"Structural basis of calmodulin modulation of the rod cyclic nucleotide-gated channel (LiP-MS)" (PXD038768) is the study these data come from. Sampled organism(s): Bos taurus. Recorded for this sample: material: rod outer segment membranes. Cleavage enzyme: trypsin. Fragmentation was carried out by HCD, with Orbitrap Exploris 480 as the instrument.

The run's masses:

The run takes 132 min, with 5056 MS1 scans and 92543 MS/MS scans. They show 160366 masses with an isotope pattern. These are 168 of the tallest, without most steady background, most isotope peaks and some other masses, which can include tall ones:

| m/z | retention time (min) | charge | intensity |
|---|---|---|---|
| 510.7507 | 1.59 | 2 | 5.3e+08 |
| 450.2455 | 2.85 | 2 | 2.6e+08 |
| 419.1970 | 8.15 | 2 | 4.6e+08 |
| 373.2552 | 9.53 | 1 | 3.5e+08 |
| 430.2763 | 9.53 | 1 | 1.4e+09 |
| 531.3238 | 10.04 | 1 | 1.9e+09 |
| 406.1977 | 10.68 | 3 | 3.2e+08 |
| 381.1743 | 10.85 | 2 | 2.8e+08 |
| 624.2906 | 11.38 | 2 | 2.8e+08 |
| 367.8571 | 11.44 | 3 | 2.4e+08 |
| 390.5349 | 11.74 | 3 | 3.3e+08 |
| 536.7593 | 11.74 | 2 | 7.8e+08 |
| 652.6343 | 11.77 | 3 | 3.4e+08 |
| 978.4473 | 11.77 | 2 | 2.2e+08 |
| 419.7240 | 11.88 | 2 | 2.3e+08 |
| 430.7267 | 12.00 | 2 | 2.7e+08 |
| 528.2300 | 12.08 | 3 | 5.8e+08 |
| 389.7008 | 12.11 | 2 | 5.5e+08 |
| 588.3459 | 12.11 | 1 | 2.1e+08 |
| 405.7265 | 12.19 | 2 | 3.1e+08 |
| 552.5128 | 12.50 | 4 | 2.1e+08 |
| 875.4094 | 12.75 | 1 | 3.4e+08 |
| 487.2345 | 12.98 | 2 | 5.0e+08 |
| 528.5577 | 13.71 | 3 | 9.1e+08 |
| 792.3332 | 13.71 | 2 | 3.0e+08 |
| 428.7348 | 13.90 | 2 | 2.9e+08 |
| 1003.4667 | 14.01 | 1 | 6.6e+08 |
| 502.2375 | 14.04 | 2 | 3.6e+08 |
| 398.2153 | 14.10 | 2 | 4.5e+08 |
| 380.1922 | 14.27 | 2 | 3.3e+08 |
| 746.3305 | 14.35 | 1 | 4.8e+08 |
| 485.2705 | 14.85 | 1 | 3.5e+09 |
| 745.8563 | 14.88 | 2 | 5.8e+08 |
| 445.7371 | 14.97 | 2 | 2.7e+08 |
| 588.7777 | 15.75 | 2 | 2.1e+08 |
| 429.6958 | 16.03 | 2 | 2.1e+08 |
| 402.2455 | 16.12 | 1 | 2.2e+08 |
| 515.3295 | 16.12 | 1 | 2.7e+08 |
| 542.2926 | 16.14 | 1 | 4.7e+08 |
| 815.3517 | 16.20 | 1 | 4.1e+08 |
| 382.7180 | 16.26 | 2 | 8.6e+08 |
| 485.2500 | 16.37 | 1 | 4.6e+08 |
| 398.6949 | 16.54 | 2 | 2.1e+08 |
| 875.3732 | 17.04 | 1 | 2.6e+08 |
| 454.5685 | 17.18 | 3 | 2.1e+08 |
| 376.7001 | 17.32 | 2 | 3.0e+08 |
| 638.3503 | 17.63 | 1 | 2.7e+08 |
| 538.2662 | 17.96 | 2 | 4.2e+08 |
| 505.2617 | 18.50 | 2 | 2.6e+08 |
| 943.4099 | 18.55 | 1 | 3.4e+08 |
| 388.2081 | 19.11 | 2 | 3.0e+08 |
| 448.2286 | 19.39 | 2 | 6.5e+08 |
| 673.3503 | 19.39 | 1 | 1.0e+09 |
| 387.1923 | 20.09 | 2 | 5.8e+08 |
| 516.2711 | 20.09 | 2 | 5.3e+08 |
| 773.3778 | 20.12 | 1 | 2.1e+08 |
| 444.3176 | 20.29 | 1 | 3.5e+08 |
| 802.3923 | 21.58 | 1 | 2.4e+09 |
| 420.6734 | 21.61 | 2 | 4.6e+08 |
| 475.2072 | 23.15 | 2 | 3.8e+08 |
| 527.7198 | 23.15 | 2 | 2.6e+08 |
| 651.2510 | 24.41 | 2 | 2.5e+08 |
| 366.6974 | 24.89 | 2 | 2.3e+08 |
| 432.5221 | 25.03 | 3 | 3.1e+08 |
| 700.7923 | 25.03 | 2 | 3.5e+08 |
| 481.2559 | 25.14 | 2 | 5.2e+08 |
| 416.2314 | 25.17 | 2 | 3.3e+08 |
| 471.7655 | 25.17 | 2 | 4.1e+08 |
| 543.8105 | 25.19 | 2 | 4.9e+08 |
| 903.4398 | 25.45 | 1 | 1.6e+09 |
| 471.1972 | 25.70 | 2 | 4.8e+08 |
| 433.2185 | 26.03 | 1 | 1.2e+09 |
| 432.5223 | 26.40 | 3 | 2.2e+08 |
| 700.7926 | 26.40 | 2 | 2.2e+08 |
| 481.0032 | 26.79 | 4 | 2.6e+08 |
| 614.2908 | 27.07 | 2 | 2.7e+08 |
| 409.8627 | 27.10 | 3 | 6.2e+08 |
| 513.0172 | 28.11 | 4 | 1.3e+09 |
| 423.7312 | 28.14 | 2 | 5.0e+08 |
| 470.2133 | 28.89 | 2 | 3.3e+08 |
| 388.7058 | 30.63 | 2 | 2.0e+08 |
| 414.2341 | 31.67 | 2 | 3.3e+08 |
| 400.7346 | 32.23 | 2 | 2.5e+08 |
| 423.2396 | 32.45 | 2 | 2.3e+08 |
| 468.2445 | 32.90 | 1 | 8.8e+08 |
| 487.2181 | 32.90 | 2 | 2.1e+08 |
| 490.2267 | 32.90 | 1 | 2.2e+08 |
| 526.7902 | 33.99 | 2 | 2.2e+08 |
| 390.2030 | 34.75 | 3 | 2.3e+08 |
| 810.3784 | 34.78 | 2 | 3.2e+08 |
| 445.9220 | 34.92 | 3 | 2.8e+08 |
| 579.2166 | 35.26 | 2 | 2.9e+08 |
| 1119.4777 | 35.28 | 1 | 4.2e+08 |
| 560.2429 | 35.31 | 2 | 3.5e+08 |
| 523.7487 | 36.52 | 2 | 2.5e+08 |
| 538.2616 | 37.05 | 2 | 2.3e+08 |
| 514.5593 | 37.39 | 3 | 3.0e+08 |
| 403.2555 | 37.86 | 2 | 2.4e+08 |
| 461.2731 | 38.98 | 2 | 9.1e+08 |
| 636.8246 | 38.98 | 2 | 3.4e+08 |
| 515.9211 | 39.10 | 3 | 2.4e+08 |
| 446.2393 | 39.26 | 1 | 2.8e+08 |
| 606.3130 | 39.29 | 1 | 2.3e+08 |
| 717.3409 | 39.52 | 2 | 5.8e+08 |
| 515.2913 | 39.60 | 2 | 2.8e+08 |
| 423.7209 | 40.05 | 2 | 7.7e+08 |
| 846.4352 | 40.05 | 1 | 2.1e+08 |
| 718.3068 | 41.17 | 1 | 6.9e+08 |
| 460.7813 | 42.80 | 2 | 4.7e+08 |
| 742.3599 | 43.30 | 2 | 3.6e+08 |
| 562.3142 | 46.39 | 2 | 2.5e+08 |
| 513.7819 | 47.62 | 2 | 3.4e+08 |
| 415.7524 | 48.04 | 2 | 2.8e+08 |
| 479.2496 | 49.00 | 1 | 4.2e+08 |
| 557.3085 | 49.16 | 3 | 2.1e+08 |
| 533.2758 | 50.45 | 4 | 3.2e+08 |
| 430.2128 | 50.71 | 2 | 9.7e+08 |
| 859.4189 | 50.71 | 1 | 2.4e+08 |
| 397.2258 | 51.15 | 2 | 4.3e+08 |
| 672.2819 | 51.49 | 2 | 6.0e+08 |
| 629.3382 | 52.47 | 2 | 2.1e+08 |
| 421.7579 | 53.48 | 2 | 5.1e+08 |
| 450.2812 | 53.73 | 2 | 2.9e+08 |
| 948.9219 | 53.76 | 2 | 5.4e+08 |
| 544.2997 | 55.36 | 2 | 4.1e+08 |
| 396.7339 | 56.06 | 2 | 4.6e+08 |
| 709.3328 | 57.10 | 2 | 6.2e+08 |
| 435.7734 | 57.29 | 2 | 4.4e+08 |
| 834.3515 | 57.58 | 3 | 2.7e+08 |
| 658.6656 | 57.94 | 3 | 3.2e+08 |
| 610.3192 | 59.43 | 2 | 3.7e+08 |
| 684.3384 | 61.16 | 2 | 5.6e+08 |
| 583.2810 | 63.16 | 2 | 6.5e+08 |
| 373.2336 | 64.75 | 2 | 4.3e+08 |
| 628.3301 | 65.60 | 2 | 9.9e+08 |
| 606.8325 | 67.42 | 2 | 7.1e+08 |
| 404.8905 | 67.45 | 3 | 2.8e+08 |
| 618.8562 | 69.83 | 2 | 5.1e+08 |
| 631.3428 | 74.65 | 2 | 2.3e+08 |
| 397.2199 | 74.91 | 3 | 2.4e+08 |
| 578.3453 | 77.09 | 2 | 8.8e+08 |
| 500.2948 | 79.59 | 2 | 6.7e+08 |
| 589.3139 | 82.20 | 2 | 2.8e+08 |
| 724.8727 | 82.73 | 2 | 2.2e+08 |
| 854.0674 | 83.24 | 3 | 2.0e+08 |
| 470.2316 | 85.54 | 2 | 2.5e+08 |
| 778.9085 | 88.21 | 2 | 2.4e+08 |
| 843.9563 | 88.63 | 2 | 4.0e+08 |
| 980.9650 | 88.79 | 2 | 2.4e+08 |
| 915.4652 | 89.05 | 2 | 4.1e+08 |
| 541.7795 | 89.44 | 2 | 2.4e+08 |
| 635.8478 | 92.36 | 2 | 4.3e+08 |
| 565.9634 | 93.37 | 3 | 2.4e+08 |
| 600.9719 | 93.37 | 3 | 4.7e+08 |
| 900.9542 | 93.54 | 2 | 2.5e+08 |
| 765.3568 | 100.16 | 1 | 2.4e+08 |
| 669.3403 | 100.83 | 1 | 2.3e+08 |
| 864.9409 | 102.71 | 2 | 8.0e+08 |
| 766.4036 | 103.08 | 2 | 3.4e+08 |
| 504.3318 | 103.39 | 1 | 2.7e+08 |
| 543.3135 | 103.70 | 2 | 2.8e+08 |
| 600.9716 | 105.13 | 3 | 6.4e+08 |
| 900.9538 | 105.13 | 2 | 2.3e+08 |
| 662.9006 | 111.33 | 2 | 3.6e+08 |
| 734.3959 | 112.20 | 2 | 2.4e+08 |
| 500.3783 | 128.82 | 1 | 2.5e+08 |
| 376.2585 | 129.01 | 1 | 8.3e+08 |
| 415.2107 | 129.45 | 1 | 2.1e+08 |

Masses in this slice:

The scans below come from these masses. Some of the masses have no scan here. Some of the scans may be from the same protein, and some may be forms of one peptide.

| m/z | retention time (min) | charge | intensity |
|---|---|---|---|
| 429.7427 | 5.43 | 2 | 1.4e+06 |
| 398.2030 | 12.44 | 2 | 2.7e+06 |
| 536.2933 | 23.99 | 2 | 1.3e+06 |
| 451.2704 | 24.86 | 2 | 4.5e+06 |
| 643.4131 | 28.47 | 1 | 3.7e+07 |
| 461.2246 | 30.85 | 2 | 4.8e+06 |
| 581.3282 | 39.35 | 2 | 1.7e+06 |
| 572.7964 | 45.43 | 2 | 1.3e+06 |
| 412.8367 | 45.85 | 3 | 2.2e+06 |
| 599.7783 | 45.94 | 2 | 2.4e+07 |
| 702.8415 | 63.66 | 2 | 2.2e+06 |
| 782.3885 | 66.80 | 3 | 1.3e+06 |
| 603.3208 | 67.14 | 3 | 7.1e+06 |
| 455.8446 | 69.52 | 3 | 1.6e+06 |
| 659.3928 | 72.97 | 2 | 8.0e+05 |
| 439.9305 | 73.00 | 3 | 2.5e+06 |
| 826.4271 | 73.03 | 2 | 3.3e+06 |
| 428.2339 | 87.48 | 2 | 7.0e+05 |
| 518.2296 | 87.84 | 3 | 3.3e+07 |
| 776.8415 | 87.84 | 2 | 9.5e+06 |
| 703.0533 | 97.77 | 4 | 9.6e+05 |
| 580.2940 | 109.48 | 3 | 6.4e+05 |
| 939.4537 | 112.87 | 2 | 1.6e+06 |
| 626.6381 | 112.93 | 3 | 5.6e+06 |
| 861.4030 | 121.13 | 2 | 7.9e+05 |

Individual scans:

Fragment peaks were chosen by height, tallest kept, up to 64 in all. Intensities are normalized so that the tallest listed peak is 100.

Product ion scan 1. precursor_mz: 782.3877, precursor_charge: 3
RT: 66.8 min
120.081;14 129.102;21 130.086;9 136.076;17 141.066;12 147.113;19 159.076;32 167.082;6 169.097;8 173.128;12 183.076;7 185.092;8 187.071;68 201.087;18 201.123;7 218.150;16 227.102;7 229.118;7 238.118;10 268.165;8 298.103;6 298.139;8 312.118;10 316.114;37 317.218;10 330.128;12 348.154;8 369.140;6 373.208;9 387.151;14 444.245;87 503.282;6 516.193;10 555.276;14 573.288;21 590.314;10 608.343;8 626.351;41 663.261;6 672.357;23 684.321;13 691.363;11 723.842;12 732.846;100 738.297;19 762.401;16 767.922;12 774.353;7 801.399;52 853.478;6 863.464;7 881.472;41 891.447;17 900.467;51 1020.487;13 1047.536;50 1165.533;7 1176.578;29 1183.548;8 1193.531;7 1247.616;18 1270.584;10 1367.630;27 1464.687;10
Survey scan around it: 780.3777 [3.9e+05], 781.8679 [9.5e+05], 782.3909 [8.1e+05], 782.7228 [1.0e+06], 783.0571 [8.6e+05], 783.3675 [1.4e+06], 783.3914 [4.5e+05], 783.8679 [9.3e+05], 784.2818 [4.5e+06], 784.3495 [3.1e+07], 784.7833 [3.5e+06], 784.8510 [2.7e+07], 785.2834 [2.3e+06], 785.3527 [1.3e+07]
Ranking:
* KETPAVPSAPPSYEEATSGEGLK (confidence 0.99)
Protein: Protein lifeguard 2 (FAIM2, Q1LZ71)
Peaks accounted for:
732.846	y14++
881.472	b9
626.351	b6
1367.630	y13
573.288	y6-NH3
129.102	y1-H2O
147.113	y1
136.076	imm. Y
891.447	y9
762.401	y8
684.321	y13++
1020.487	y10
330.128	int(EEA)
723.842	y14-H2O++
691.363	y7
1270.584	y12
317.218	y3
590.314	y6
1464.687	y14
312.118	int(EEA-H2O)
130.086	y1-NH3
1183.548	y11
268.165	int(PAV)
608.343	b6-H2O
348.154	int(PSY)
1165.533	y11-H2O
863.464	b9-H2O
503.282	y5
853.478	a9

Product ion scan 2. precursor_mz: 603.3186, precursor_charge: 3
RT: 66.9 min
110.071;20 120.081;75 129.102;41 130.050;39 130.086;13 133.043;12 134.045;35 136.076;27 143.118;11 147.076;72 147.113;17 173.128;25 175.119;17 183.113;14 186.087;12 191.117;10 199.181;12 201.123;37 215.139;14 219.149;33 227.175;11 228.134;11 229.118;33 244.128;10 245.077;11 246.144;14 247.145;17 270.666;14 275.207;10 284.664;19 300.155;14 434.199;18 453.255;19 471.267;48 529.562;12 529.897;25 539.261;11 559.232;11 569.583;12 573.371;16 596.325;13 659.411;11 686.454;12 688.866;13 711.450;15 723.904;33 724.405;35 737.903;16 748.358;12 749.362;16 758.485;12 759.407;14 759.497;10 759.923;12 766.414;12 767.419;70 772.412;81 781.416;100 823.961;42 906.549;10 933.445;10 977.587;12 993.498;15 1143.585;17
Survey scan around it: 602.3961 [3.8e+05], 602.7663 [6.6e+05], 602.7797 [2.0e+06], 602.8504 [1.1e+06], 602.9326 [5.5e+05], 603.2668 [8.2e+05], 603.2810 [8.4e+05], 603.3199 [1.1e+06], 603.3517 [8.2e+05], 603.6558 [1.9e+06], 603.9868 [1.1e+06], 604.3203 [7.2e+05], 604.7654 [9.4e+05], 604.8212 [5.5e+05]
Ranking:
* VFANASDSAC[Carbamidomethyl]VIGLQKK (confidence 0.90)
Protein: ATP-dependent 6-phosphofructokinase, liver type (PFKL, A1A4J1)
Peaks accounted for:
120.081	imm. F
129.102	y1-H2O
219.149	a2
247.145	b2
147.113	y1
573.371	y5
130.086	y1-NH3
688.866	y13++
686.454	y6
133.043	imm. C(cam)
275.207	y2

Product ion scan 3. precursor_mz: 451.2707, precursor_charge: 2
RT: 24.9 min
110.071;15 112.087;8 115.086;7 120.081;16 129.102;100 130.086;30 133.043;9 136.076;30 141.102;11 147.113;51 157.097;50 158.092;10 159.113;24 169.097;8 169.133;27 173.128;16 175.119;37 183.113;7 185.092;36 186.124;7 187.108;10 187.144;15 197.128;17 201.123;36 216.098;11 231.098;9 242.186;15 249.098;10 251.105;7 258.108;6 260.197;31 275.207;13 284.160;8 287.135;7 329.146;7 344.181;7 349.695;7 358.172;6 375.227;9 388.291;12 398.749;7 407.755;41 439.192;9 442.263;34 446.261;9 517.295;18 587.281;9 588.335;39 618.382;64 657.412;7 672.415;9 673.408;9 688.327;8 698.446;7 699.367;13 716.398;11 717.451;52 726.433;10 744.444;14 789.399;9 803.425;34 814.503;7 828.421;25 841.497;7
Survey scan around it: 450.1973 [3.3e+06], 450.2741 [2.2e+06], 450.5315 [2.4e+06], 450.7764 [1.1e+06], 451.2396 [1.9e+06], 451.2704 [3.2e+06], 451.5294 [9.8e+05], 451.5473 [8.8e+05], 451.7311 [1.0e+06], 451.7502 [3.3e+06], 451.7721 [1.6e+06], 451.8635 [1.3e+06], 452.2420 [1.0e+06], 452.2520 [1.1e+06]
Ranking:
* SPVTELKK (confidence 0.99)
Protein: ATP-dependent 6-phosphofructokinase, liver type (PFKL, A1A4J1)
Peaks accounted for:
129.102	y1-H2O
618.382	y5
717.451	y6
147.113	y1
157.097	a2
407.755	y7++
185.092	b2
442.263	precursor-H2O++
130.086	y1-NH3
275.207	y2
388.291	y3
284.160	b3
814.503	y7
344.181	int(TEL)
398.749	y7-H2O++

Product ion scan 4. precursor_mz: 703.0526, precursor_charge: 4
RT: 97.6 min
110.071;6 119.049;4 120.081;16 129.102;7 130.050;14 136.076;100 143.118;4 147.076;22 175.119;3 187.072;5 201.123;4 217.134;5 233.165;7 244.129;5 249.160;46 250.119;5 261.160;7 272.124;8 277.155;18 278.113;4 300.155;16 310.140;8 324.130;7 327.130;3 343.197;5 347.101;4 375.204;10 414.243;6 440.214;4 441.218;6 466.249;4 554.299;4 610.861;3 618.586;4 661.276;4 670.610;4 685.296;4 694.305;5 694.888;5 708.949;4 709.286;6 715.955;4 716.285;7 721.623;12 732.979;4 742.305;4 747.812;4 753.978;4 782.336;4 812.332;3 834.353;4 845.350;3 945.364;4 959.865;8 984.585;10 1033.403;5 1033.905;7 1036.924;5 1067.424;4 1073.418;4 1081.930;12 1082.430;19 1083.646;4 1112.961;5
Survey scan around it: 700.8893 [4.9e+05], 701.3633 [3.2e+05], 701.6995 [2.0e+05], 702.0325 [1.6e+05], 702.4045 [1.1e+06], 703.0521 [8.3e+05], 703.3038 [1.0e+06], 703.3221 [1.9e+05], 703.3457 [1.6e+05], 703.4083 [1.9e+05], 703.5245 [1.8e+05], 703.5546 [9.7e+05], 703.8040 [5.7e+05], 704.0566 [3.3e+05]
Ranking: no reliable match

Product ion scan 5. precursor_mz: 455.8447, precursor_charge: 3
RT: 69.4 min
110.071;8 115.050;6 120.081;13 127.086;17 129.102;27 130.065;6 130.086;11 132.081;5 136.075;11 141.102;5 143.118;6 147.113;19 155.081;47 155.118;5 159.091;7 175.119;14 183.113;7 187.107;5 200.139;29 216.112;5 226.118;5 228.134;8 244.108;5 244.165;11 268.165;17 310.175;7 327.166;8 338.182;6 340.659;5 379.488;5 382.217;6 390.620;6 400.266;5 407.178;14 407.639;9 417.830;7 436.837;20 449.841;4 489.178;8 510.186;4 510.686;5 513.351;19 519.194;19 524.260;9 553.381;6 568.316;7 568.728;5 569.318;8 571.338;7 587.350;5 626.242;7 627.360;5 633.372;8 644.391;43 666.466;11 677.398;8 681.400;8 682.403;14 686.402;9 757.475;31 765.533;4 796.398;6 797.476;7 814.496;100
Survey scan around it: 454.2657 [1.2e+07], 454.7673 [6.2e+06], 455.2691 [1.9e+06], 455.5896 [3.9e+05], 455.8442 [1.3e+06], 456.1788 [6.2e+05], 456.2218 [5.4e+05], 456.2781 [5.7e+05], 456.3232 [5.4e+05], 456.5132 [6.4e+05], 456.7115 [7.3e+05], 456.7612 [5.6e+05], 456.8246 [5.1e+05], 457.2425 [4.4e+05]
Ranking:
* GGDVSVC[Carbamidomethyl]EWYR, carrying a calcium ion in place of two protons (+37.947 Da) at an undetermined site (confidence 0.40)
Protein: Cytochrome c oxidase subunit 6B1 (COX6B1, P00429), if the peptide is right
Peaks accounted for:
436.837	y10+++
519.194	y7++
175.119	y1
136.075	imm. Y
524.260	y3
626.242	y9++
417.830	y9+++
159.091	imm. W
338.182	y2
115.050	b2
568.728	y8++
510.686	y7-H2O++ isotope
379.488	y8+++
449.841	precursor-H2O+++
510.186	y7-H2O++

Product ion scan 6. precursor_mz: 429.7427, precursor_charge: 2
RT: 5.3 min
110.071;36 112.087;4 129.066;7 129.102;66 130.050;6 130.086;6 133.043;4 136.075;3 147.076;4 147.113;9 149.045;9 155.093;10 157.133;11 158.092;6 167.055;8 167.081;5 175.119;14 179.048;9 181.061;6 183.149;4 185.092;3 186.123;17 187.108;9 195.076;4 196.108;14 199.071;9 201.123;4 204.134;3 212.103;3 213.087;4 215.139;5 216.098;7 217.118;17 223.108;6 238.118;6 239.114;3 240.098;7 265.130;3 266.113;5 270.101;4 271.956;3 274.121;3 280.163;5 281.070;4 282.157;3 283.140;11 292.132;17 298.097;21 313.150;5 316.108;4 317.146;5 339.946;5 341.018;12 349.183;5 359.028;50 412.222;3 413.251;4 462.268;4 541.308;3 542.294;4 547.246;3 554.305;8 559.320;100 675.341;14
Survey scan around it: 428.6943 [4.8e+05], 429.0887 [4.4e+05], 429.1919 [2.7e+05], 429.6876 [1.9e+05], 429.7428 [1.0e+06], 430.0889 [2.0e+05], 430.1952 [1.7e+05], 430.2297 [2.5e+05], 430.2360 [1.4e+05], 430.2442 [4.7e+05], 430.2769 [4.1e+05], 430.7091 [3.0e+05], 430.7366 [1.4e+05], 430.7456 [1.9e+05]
Ranking:
* NGKPISSR (confidence 0.98)
Protein: ATP-dependent 6-phosphofructokinase, liver type (PFKL, A1A4J1)
Peaks accounted for:
559.320	y5
175.119	y1
283.140	b3-NH3
158.092	y1-NH3
349.183	y3
280.163	y5++
462.268	y4
542.294	y5-NH3
112.087	imm. R-NH3
541.308	y5-H2O
282.157	b3-H2O

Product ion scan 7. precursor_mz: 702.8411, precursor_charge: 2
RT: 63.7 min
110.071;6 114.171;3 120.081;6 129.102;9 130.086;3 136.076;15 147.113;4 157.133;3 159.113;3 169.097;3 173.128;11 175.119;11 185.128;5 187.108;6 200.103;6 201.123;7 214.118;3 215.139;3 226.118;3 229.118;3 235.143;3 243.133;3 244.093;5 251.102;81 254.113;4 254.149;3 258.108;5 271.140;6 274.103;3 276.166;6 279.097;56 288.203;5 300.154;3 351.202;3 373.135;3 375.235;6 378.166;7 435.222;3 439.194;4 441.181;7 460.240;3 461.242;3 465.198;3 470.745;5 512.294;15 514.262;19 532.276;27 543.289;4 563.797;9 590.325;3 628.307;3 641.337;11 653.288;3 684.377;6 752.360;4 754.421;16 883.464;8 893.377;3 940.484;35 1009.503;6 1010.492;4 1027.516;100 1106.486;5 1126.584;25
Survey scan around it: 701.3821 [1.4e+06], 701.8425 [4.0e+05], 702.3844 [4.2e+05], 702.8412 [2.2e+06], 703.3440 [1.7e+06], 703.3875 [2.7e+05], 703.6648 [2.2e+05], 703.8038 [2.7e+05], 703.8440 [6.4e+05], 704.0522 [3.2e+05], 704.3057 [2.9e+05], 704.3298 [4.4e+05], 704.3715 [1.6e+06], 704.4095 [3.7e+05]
Ranking:
* DYVSGELEHVTR (confidence 0.99)
Protein: ATP-dependent 6-phosphofructokinase, liver type (PFKL, A1A4J1)
Peaks accounted for:
1027.516	y9
251.102	a2
279.097	b2
940.484	y8
1126.584	y10
514.262	y9++
754.421	y6
136.076	imm. Y
512.294	y4
641.337	y5
175.119	y1
173.128	int(VT-CO)
563.797	y10++
883.464	y7
378.166	b3
201.123	int(VT)
187.108	int(VS)
276.166	y2
375.235	y3
110.071	imm. H
1009.503	y9-H2O
470.745	y8++
1010.492	y9-NH3
274.103	int(SGE)
215.139	int(EL-CO)
159.113	int(VS-CO)
169.097	int(VS-H2O)
465.198	b4
300.154	int(GEL)
243.133	int(EL)

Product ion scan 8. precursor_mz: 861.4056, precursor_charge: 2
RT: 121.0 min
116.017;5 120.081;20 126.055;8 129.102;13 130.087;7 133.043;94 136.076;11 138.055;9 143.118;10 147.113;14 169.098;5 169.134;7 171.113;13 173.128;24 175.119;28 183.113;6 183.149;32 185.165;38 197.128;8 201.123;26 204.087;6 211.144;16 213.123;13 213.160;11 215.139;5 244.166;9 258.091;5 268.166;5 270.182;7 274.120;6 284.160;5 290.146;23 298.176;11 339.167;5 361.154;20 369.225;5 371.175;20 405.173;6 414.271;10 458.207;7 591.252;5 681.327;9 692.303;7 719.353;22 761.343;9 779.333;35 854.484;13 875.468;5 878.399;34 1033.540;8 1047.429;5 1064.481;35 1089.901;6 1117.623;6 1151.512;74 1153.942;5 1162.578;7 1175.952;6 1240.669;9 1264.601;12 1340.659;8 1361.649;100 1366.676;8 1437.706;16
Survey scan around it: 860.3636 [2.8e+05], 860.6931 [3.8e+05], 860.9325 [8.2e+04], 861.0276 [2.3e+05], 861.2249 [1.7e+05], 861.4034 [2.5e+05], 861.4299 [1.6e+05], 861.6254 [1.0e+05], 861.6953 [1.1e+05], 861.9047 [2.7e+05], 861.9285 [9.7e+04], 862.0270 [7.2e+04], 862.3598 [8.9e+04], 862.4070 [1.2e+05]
Ranking:
* SLC[Carbamidomethyl]PISWVSTWDDR (confidence 0.90)
Protein: Cytochrome c oxidase subunit 6B1 (COX6B1, P00429)
Peaks accounted for:
1361.649	y11
133.043	imm. C(cam)
1151.512	y9
779.333	y6
1064.481	y8
878.399	y7
183.149	int(PI-CO)
175.119	y1
201.123	b2
173.128	a2
290.146	y2
371.175	int(LC[Carbamidomethyl]P)
361.154	b3
211.144	int(PI)
1264.601	y10
298.176	int(PIS)
681.327	y11++
761.343	y12++
692.303	y5
458.207	b4
405.173	y3
183.113	b2-H2O
274.120	int(LC[Carbamidomethyl])
591.252	y4
258.091	int(C[Carbamidomethyl]P)
Likely also present: EVQGFESATFLGYFK, 2+, precursor 861.93. Ions: y1 147.113, y7 875.468, y9 1033.540, y10 1162.578, y12 1366.676

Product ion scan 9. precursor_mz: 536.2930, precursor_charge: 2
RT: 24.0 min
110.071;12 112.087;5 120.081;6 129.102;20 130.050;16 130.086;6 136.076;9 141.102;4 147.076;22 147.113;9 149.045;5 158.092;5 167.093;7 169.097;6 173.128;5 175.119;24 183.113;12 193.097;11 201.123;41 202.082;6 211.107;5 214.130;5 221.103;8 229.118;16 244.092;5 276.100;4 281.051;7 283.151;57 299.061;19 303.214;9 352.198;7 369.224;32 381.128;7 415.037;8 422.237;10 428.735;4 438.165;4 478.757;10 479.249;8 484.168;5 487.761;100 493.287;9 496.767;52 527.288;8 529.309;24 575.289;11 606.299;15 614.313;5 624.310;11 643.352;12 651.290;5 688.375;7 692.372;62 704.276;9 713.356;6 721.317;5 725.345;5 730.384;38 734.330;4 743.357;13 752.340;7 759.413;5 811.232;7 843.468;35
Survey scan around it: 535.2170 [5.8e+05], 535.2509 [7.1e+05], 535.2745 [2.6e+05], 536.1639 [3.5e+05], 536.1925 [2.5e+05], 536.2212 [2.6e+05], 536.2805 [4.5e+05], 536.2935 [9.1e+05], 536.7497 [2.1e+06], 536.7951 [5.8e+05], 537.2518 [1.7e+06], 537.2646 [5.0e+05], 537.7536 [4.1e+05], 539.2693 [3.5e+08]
Ranking:
* EVLSNPEKR (confidence 0.99)
Protein: DnaJ homolog subfamily A member 2 (DNAJA2, Q2HJ94)
Peaks accounted for:
201.123	a2
730.384	y6
843.468	y7
175.119	y1
529.309	y4
229.118	b2
643.352	y5
422.237	y7++
303.214	y2
527.288	precursor-H2O++
752.340	b7-NH3
713.356	y6-NH3
211.107	b2-H2O
112.087	imm. R-NH3
158.092	y1-NH3

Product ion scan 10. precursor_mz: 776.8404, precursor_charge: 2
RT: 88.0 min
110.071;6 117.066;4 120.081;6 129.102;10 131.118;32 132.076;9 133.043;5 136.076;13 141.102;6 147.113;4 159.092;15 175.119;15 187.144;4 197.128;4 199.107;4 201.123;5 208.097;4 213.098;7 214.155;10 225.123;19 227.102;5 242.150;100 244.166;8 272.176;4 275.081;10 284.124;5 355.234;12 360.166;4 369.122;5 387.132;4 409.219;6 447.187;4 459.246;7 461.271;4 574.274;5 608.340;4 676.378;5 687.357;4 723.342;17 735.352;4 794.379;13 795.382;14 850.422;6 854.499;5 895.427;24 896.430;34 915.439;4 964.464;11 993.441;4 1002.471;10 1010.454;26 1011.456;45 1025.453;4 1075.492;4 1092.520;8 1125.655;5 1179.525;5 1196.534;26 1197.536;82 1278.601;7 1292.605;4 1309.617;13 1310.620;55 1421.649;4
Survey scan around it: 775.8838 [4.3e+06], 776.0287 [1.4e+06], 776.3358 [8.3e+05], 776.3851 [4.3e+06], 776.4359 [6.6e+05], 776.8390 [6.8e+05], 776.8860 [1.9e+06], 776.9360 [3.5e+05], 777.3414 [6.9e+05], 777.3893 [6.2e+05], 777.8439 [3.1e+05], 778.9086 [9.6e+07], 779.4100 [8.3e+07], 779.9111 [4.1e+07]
Ranking:
* NC[Carbamidomethyl]WQNYLDFHR (confidence 0.90)
Protein: Cytochrome c oxidase subunit 6B1 (COX6B1, P00429)
Peaks accounted for:
175.119	y1
159.092	imm. W
136.076	imm. Y
964.464	y7
275.081	b2
1092.520	y8
1278.601	y9
459.246	y3
110.071	imm. H
850.422	y6
120.081	imm. F
574.274	y4
133.043	imm. C(cam)
687.357	y5
1075.492	y8-NH3
Likely also present: LQIWDTAGQESFR, 2+, precursor 775.88. Ions: b2 242.150, b3 355.234, y3 409.219, y6 723.342, y7 794.379, y8 895.427, y9 1010.454, y10 1196.534, y11 1309.617

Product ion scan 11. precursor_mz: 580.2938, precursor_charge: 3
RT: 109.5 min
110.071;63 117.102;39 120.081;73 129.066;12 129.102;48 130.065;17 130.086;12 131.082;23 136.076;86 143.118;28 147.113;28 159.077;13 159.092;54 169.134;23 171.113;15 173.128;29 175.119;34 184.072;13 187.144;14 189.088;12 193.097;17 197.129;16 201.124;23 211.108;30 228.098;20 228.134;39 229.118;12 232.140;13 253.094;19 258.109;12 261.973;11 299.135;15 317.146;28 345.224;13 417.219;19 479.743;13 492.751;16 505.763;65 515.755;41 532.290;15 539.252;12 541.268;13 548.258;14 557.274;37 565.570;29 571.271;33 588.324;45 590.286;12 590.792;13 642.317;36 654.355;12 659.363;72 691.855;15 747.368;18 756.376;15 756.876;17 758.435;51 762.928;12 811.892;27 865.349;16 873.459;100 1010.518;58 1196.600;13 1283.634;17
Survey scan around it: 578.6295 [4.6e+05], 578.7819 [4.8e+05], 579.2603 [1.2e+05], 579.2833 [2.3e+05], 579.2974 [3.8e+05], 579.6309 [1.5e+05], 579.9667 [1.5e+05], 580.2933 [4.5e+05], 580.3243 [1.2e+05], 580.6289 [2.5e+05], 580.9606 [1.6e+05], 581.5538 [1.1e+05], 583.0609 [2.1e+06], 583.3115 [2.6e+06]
Ranking:
* VQEVSWHDVAGWLGR (confidence 0.99)
Protein: ATP-dependent 6-phosphofructokinase, liver type (PFKL, A1A4J1)
Peaks accounted for:
873.459	y8
659.363	y6
505.763	y9++
110.071	imm. H
1010.518	y9
159.092	imm. W
758.435	y7
588.324	y5
228.134	b2
642.317	y11++
175.119	y1
211.108	b2-NH3
143.118	int(VA-CO)
811.892	y14-NH3++
201.124	int(EV-CO)
253.094	int(HD)
747.368	y13-H2O++
1283.634	y11
756.876	y13++ isotope
691.855	y12++
756.376	y13++
171.113	int(VA)
590.792	y10-NH3++ isotope
232.140	y2
345.224	y3
1196.600	y10
229.118	int(EV)
258.109	int(QE)
129.066	int(AG)
590.286	y10-NH3++

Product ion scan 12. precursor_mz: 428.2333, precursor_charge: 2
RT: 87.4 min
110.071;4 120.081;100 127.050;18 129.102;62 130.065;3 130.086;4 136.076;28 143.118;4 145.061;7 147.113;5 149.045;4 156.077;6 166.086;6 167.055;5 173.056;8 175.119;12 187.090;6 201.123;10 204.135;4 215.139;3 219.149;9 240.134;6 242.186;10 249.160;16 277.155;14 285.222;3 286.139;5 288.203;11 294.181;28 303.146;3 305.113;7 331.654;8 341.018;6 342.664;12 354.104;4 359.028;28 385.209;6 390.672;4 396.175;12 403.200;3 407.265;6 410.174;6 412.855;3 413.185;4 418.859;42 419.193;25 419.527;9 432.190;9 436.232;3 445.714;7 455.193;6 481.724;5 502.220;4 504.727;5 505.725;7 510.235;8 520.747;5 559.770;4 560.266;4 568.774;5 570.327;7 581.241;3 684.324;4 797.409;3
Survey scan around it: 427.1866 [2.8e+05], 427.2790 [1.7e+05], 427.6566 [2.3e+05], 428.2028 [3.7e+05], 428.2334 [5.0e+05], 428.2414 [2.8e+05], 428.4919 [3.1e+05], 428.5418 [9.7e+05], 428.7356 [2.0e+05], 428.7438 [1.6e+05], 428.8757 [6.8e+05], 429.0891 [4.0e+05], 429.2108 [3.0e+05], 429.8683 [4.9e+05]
Ranking:
* GDLYIKF (confidence 0.75)
Protein: DnaJ homolog subfamily A member 2 (DNAJA2, Q2HJ94), if the peptide is right
Peaks accounted for:
120.081	imm. F
136.076	imm. Y
294.181	y2
277.155	y2-NH3
173.056	b2
145.061	a2
570.327	y4
407.265	y3
166.086	y1
286.139	b3

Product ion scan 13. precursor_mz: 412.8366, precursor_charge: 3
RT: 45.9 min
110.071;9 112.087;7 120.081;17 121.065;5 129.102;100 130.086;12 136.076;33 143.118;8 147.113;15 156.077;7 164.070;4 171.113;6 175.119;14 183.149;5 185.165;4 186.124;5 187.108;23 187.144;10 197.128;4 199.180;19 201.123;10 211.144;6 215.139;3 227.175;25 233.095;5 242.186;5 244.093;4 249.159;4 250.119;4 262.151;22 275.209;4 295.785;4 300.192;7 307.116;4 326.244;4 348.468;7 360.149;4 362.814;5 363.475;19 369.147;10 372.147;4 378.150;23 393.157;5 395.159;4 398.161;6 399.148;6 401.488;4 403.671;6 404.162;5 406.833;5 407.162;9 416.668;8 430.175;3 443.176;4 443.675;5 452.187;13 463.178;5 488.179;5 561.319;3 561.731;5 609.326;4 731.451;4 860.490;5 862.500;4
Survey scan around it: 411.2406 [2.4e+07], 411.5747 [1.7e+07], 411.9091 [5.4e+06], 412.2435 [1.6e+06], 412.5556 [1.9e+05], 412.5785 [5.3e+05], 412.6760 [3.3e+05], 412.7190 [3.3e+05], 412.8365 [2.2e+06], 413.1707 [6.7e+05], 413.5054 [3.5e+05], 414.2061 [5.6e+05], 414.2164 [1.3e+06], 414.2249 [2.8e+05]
Ranking: no confident match

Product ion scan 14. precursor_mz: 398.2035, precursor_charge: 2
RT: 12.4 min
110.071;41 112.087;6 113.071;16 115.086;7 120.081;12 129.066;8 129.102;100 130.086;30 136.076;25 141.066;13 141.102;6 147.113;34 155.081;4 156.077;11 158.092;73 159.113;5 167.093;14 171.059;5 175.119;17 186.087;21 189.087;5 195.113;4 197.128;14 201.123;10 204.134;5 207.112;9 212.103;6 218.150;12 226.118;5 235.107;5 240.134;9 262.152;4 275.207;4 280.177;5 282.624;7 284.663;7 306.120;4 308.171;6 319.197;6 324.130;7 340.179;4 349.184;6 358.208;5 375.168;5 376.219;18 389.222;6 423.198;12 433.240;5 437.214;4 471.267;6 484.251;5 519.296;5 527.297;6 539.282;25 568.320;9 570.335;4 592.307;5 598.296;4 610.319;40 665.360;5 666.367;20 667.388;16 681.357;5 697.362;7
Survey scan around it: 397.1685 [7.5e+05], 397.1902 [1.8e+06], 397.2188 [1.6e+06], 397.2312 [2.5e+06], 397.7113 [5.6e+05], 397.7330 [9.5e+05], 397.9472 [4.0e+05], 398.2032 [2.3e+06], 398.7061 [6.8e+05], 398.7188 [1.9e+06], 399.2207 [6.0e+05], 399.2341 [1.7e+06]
Ranking:
* [Carbamidomethyl]-GAAYGTAK (confidence 0.90)
Protein: V-type proton ATPase 16 kDa proteolipid subunit c (ATP6V0C, P23956)
Peaks accounted for:
129.102	y1-H2O
158.092	a2
610.319	y6
147.113	y1
130.086	y1-NH3
136.076	imm. Y
539.282	y5
186.087	b2
376.219	y4
218.150	y2
201.123	y2-NH3
319.197	y3
358.208	y4-H2O
681.357	y7
592.307	y6-H2O

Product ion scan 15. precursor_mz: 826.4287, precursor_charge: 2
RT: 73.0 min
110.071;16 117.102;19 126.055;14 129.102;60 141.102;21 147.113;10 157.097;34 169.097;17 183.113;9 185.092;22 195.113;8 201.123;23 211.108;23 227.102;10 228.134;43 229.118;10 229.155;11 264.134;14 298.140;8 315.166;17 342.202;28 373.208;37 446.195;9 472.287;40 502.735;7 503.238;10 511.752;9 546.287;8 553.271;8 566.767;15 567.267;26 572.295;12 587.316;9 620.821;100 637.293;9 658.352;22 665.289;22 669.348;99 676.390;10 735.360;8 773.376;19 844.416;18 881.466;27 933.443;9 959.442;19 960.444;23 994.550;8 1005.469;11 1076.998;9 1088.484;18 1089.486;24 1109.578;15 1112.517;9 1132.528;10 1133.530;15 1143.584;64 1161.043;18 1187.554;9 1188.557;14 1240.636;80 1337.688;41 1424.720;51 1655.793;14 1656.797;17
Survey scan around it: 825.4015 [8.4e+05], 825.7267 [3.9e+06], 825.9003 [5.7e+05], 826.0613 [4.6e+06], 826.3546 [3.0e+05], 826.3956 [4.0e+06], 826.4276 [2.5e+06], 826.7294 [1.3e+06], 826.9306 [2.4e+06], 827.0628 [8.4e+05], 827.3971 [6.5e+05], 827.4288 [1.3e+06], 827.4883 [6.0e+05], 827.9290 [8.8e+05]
Ranking: unassigned

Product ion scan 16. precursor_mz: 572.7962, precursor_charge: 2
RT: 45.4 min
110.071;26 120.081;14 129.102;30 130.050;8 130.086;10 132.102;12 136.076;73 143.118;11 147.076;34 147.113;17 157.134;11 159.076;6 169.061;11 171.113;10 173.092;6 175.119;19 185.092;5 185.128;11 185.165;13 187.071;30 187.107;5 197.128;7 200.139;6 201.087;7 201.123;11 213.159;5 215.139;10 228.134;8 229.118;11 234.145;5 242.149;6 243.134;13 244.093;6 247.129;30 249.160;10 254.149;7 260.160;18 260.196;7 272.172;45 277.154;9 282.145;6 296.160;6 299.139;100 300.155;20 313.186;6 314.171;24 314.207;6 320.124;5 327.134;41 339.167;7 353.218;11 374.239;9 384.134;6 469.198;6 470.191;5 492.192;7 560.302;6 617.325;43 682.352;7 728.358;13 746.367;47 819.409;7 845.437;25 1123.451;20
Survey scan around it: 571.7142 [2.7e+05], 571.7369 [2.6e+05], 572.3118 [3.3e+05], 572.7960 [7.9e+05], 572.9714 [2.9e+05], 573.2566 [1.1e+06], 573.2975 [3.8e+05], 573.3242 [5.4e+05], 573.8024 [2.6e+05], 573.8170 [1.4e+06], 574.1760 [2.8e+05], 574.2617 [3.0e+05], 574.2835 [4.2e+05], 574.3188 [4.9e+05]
Ranking:
* EGLVEGGENIK (confidence 0.99)
Protein: ATP-dependent 6-phosphofructokinase, liver type (PFKL, A1A4J1)
Peaks accounted for:
746.367	y7
617.325	y6
129.102	y1-H2O
187.071	b2
845.437	y8
300.155	b3
147.113	y1
728.358	y7-H2O
169.061	b2-H2O
130.086	y1-NH3
374.239	y3
260.196	y2
244.093	int(EGG)
159.076	a2
282.145	b3-H2O
560.302	y5

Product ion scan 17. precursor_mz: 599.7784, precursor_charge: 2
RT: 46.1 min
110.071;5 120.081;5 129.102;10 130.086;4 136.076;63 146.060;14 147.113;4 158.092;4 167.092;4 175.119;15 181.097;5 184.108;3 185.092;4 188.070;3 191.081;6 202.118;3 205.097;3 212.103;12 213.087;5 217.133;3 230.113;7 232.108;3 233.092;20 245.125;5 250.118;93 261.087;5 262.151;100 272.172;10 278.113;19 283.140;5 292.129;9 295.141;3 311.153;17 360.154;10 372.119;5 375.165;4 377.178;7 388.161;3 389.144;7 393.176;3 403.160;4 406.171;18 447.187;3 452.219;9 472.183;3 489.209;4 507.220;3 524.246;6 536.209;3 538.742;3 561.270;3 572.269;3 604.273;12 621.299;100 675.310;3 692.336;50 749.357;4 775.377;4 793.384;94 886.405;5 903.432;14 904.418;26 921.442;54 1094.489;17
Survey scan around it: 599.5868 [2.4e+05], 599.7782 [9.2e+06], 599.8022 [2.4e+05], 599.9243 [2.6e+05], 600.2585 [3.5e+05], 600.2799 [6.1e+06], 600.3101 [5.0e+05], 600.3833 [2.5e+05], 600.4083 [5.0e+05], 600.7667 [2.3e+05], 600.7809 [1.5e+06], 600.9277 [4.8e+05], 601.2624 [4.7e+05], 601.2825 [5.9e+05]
Ranking:
* NYQTAPFDSR (confidence 0.99)
Protein: Cytochrome c oxidase subunit 6B1 (COX6B1, P00429)
Peaks accounted for:
262.151	y2
621.299	y5
793.384	y7
250.118	a2
136.076	imm. Y
921.442	y8
692.336	y6
904.418	y8-NH3
278.113	b2
406.171	b3
311.153	y5++
175.119	y1
903.432	y8-H2O
604.273	y5-NH3
212.103	int(QT-H2O)
360.154	y3-NH3
452.219	y8-H2O++
292.129	int(YQ)
377.178	y3
389.144	b3-NH3
230.113	int(QT)
524.246	y4
120.081	imm. F
245.125	y2-NH3
261.087	b2-NH3
489.209	b4-H2O
775.377	y7-H2O
158.092	y1-NH3
375.165	int(YQT-H2O)
507.220	b4
388.161	b3-H2O
675.310	b6
202.118	int(QT-CO)
447.187	int(PFDS)
393.176	int(YQT)

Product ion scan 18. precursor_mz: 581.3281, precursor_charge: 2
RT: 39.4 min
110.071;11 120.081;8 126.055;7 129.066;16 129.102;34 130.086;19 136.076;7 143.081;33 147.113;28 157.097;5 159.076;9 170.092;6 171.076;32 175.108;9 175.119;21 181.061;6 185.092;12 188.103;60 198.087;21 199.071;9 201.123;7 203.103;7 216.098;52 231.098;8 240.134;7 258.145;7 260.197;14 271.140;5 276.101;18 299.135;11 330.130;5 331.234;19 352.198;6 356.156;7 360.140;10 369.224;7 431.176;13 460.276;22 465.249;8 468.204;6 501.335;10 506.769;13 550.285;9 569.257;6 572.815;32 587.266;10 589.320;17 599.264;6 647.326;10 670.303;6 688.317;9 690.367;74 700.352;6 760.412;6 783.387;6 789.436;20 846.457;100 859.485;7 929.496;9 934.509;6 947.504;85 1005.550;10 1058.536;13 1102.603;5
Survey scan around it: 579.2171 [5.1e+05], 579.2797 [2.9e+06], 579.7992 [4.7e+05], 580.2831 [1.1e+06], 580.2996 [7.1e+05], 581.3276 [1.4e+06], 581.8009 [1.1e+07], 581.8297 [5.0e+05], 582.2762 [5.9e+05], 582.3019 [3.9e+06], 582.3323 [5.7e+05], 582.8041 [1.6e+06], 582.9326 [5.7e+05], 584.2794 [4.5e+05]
Ranking:
* RAAAYNLVQR (confidence 0.99)
Protein: ATP-dependent 6-phosphofructokinase, liver type (PFKL, A1A4J1)
Peaks accounted for:
572.815	precursor-NH3++
175.119	y1
647.326	b6
1005.550	y9
136.076	imm. Y
859.485	b8
760.412	b7
934.509	y8
Likely also present: NTTGVTEEALK, 2+, precursor 581.80. Ions: y1 147.113, b2 216.098, y2 260.197, y3 331.234, y4 460.276, y5 589.320, y6 690.367, y7 789.436, y8 846.457, y9 947.504

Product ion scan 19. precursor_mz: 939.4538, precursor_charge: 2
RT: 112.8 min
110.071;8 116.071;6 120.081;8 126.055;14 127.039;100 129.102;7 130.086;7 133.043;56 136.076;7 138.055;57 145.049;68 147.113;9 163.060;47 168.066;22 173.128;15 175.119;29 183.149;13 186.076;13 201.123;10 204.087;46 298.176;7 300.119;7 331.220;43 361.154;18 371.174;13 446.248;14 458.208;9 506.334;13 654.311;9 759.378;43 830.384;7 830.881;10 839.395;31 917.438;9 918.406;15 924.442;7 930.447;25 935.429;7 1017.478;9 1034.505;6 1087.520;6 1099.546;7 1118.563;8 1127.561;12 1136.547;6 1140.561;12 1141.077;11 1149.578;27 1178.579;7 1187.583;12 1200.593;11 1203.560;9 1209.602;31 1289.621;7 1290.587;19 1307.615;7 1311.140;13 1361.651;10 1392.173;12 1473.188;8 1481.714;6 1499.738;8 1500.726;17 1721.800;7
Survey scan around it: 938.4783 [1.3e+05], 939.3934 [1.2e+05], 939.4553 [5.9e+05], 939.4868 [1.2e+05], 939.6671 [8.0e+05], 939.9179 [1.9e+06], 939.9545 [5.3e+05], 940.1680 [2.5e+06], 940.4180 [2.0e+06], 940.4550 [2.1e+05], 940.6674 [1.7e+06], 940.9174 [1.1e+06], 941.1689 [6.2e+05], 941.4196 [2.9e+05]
Relative to scan 8, this peptide measures about 156.10 Da heavier. Shared peaks include that scan's b2, b3, b4 and y1. Moved by the same mass, divided by the ion's charge: that scan's y2 to 446.248 (y3 here), y6 to 935.429 (y7 here), y7 to 1034.505 (y8 here), y9 to 1307.615 (y10 here), y11++ to 759.378 (y12++ here).
Ranking:
* SLC[Carbamidomethyl]PISWVSTWDDRR (confidence 0.99)
Protein: Cytochrome c oxidase subunit 6B1 (COX6B1, P00429)
Peaks accounted for:
133.043	imm. C(cam)
331.220	y2
759.378	y12++
839.395	y13++
175.119	y1
930.447	precursor-H2O++
1290.587	y10-NH3
361.154	b3
1500.726	y12-NH3
173.128	a2
918.406	y7-NH3
446.248	y3
371.174	int(LC[Carbamidomethyl]P)
201.123	b2
830.881	y13-NH3++
654.311	y10++
1017.478	y8-NH3
1203.560	y9-NH3
458.208	b4
1499.738	y12-H2O
830.384	y6-H2O
935.429	y7
298.176	int(PIS)
1307.615	y10
1034.505	y8

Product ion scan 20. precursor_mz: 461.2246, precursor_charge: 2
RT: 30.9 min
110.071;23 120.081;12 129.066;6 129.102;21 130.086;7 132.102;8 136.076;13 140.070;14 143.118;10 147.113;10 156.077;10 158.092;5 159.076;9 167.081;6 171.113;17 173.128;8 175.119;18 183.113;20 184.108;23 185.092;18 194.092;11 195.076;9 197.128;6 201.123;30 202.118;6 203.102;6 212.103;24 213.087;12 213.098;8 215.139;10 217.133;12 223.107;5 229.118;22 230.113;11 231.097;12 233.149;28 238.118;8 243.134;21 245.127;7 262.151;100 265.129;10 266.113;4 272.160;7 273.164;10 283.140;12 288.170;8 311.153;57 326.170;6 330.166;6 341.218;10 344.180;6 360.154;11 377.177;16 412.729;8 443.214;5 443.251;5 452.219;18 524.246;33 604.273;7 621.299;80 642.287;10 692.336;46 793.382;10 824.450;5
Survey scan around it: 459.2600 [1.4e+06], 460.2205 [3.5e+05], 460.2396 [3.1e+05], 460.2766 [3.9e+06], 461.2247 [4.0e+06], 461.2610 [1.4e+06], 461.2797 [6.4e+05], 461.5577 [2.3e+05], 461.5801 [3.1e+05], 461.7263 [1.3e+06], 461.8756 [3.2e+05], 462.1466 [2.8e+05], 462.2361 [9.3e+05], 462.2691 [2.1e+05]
Against scan 17, the neutral mass is about 277.11 Da lighter. Recurring here: scan 17's y1, y2, y3, y4, y5, y5++, y6 and y7. Moved by the same mass: scan 17's b4 to 230.113 (b2 here).
Ranking:
* QTAPFDSR (confidence 0.99)
Protein: Cytochrome c oxidase subunit 6B1 (COX6B1, P00429)
Peaks accounted for:
262.151	y2
621.299	y5
311.153	y5++
692.336	y6
524.246	y4
212.103	b2-H2O
175.119	y1
452.219	precursor-H2O++
377.177	y3
283.140	b3-H2O
213.087	b2-NH3
120.081	imm. F
230.113	b2
360.154	y3-NH3
642.287	b6-H2O
793.382	y7
245.127	y2-NH3
604.273	y5-NH3
202.118	a2
158.092	y1-NH3

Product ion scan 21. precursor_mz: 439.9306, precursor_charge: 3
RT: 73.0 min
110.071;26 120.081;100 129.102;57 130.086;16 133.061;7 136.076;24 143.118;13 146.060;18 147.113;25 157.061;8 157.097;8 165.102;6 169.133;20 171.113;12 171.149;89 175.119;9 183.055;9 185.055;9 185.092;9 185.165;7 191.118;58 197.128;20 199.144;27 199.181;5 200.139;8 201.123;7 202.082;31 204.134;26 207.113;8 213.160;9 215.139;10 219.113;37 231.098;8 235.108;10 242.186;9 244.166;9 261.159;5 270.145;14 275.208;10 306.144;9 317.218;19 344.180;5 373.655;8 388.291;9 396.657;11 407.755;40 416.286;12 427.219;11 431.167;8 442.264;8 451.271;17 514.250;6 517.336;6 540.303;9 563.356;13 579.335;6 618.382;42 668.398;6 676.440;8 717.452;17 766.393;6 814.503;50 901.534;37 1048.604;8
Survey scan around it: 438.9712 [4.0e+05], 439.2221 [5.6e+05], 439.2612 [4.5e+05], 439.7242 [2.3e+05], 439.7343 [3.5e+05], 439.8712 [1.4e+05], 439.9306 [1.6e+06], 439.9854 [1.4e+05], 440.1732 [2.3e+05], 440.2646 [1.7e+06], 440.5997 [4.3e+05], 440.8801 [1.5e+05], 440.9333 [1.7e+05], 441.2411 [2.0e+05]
Compared with scan 3, the neutral mass is about 416.24 Da heavier. Recurring here: that scan's y1, y2, y3, y5, y6, y7 and y7++.
Ranking:
* VVAFSPVTELKK (confidence 0.99)
Protein: ATP-dependent 6-phosphofructokinase, liver type (PFKL, A1A4J1)
Peaks accounted for:
120.081	imm. F
171.149	a2
191.118	int(AF-CO)
129.102	y1-H2O
814.503	y7
618.382	y5
407.755	y7++
901.534	y8
219.113	int(AF)
199.144	b2
147.113	y1
197.128	int(PV)
169.133	int(PV-CO)
451.271	y8++
717.452	y6
130.086	y1-NH3
143.118	int(VA-CO)
171.113	int(VA)
427.219	int(PVTE)
275.208	y2
235.108	int(FS)
388.291	y3
185.092	int(SP)
306.144	int(AFS)
242.186	a3
540.303	int(PVTEL)
157.097	int(SP-CO)
231.098	int(TE)
1048.604	y9
207.113	int(FS-CO)
442.264	y8-H2O++
201.123	int(VT)
517.336	y4
668.398	int(PVTELK)
344.180	int(TEL)

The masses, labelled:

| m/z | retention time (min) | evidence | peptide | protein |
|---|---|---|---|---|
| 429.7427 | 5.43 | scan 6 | NGKPISSR | PFKL |
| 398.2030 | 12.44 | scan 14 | [Carbamidomethyl]-GAAYGTAK | ATP6V0C |
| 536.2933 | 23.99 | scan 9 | EVLSNPEKR | DNAJA2 |
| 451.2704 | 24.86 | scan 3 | SPVTELKK | PFKL |
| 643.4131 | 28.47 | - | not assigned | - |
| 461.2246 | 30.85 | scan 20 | QTAPFDSR | COX6B1 |
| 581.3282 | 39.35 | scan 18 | RAAAYNLVQR | PFKL |
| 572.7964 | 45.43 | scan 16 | EGLVEGGENIK | PFKL |
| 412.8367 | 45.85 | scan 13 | not assigned | - |
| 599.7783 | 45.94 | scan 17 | NYQTAPFDSR | COX6B1 |
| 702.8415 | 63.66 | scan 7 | DYVSGELEHVTR | PFKL |
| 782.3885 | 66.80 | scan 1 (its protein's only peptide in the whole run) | KETPAVPSAPPSYEEATSGEGLK | FAIM2 (rests on one peptide) |
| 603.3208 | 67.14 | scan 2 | VFANASDSAC[Carbamidomethyl]VIGLQKK | PFKL |
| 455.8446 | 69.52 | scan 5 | GGDVSVC[Carbamidomethyl]EWYR and a calcium ion in place of two protons (+37.947 Da), position not fixed by the fragments (only a guess) | COX6B1, if the peptide is right |
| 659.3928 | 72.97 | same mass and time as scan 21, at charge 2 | VVAFSPVTELKK | PFKL |
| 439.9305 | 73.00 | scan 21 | VVAFSPVTELKK | PFKL |
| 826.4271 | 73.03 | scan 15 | not assigned | - |
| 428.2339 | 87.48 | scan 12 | GDLYIKF (uncertain) | DNAJA2, if the peptide is right |
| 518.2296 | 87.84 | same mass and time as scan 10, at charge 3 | NC[Carbamidomethyl]WQNYLDFHR | COX6B1 |
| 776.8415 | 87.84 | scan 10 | NC[Carbamidomethyl]WQNYLDFHR | COX6B1 |
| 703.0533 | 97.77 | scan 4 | not assigned | - |
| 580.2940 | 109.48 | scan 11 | VQEVSWHDVAGWLGR | PFKL |
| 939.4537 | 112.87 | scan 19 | SLC[Carbamidomethyl]PISWVSTWDDRR | COX6B1 |
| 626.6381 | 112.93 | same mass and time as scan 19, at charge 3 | SLC[Carbamidomethyl]PISWVSTWDDRR | COX6B1 |
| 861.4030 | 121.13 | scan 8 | SLC[Carbamidomethyl]PISWVSTWDDR | COX6B1 |

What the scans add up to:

- Scans 2, 3, 6, 7, 11, 16, 18 and 21: 8 peptides of ATP-dependent 6-phosphofructokinase, liver type (PFKL, A1A4J1). These scans cover residues 56-66, 99-108, 270-277, 447-461, 699-727 and 760-771 of its 780 residues.
- Scans 8, 10, 17, 19 and 20: 5 peptides of Cytochrome c oxidase subunit 6B1 (COX6B1, P00429). These scans cover residues 11-20, 29-39 and 63-77 of its 86 residues. Scan 5 may belong here too.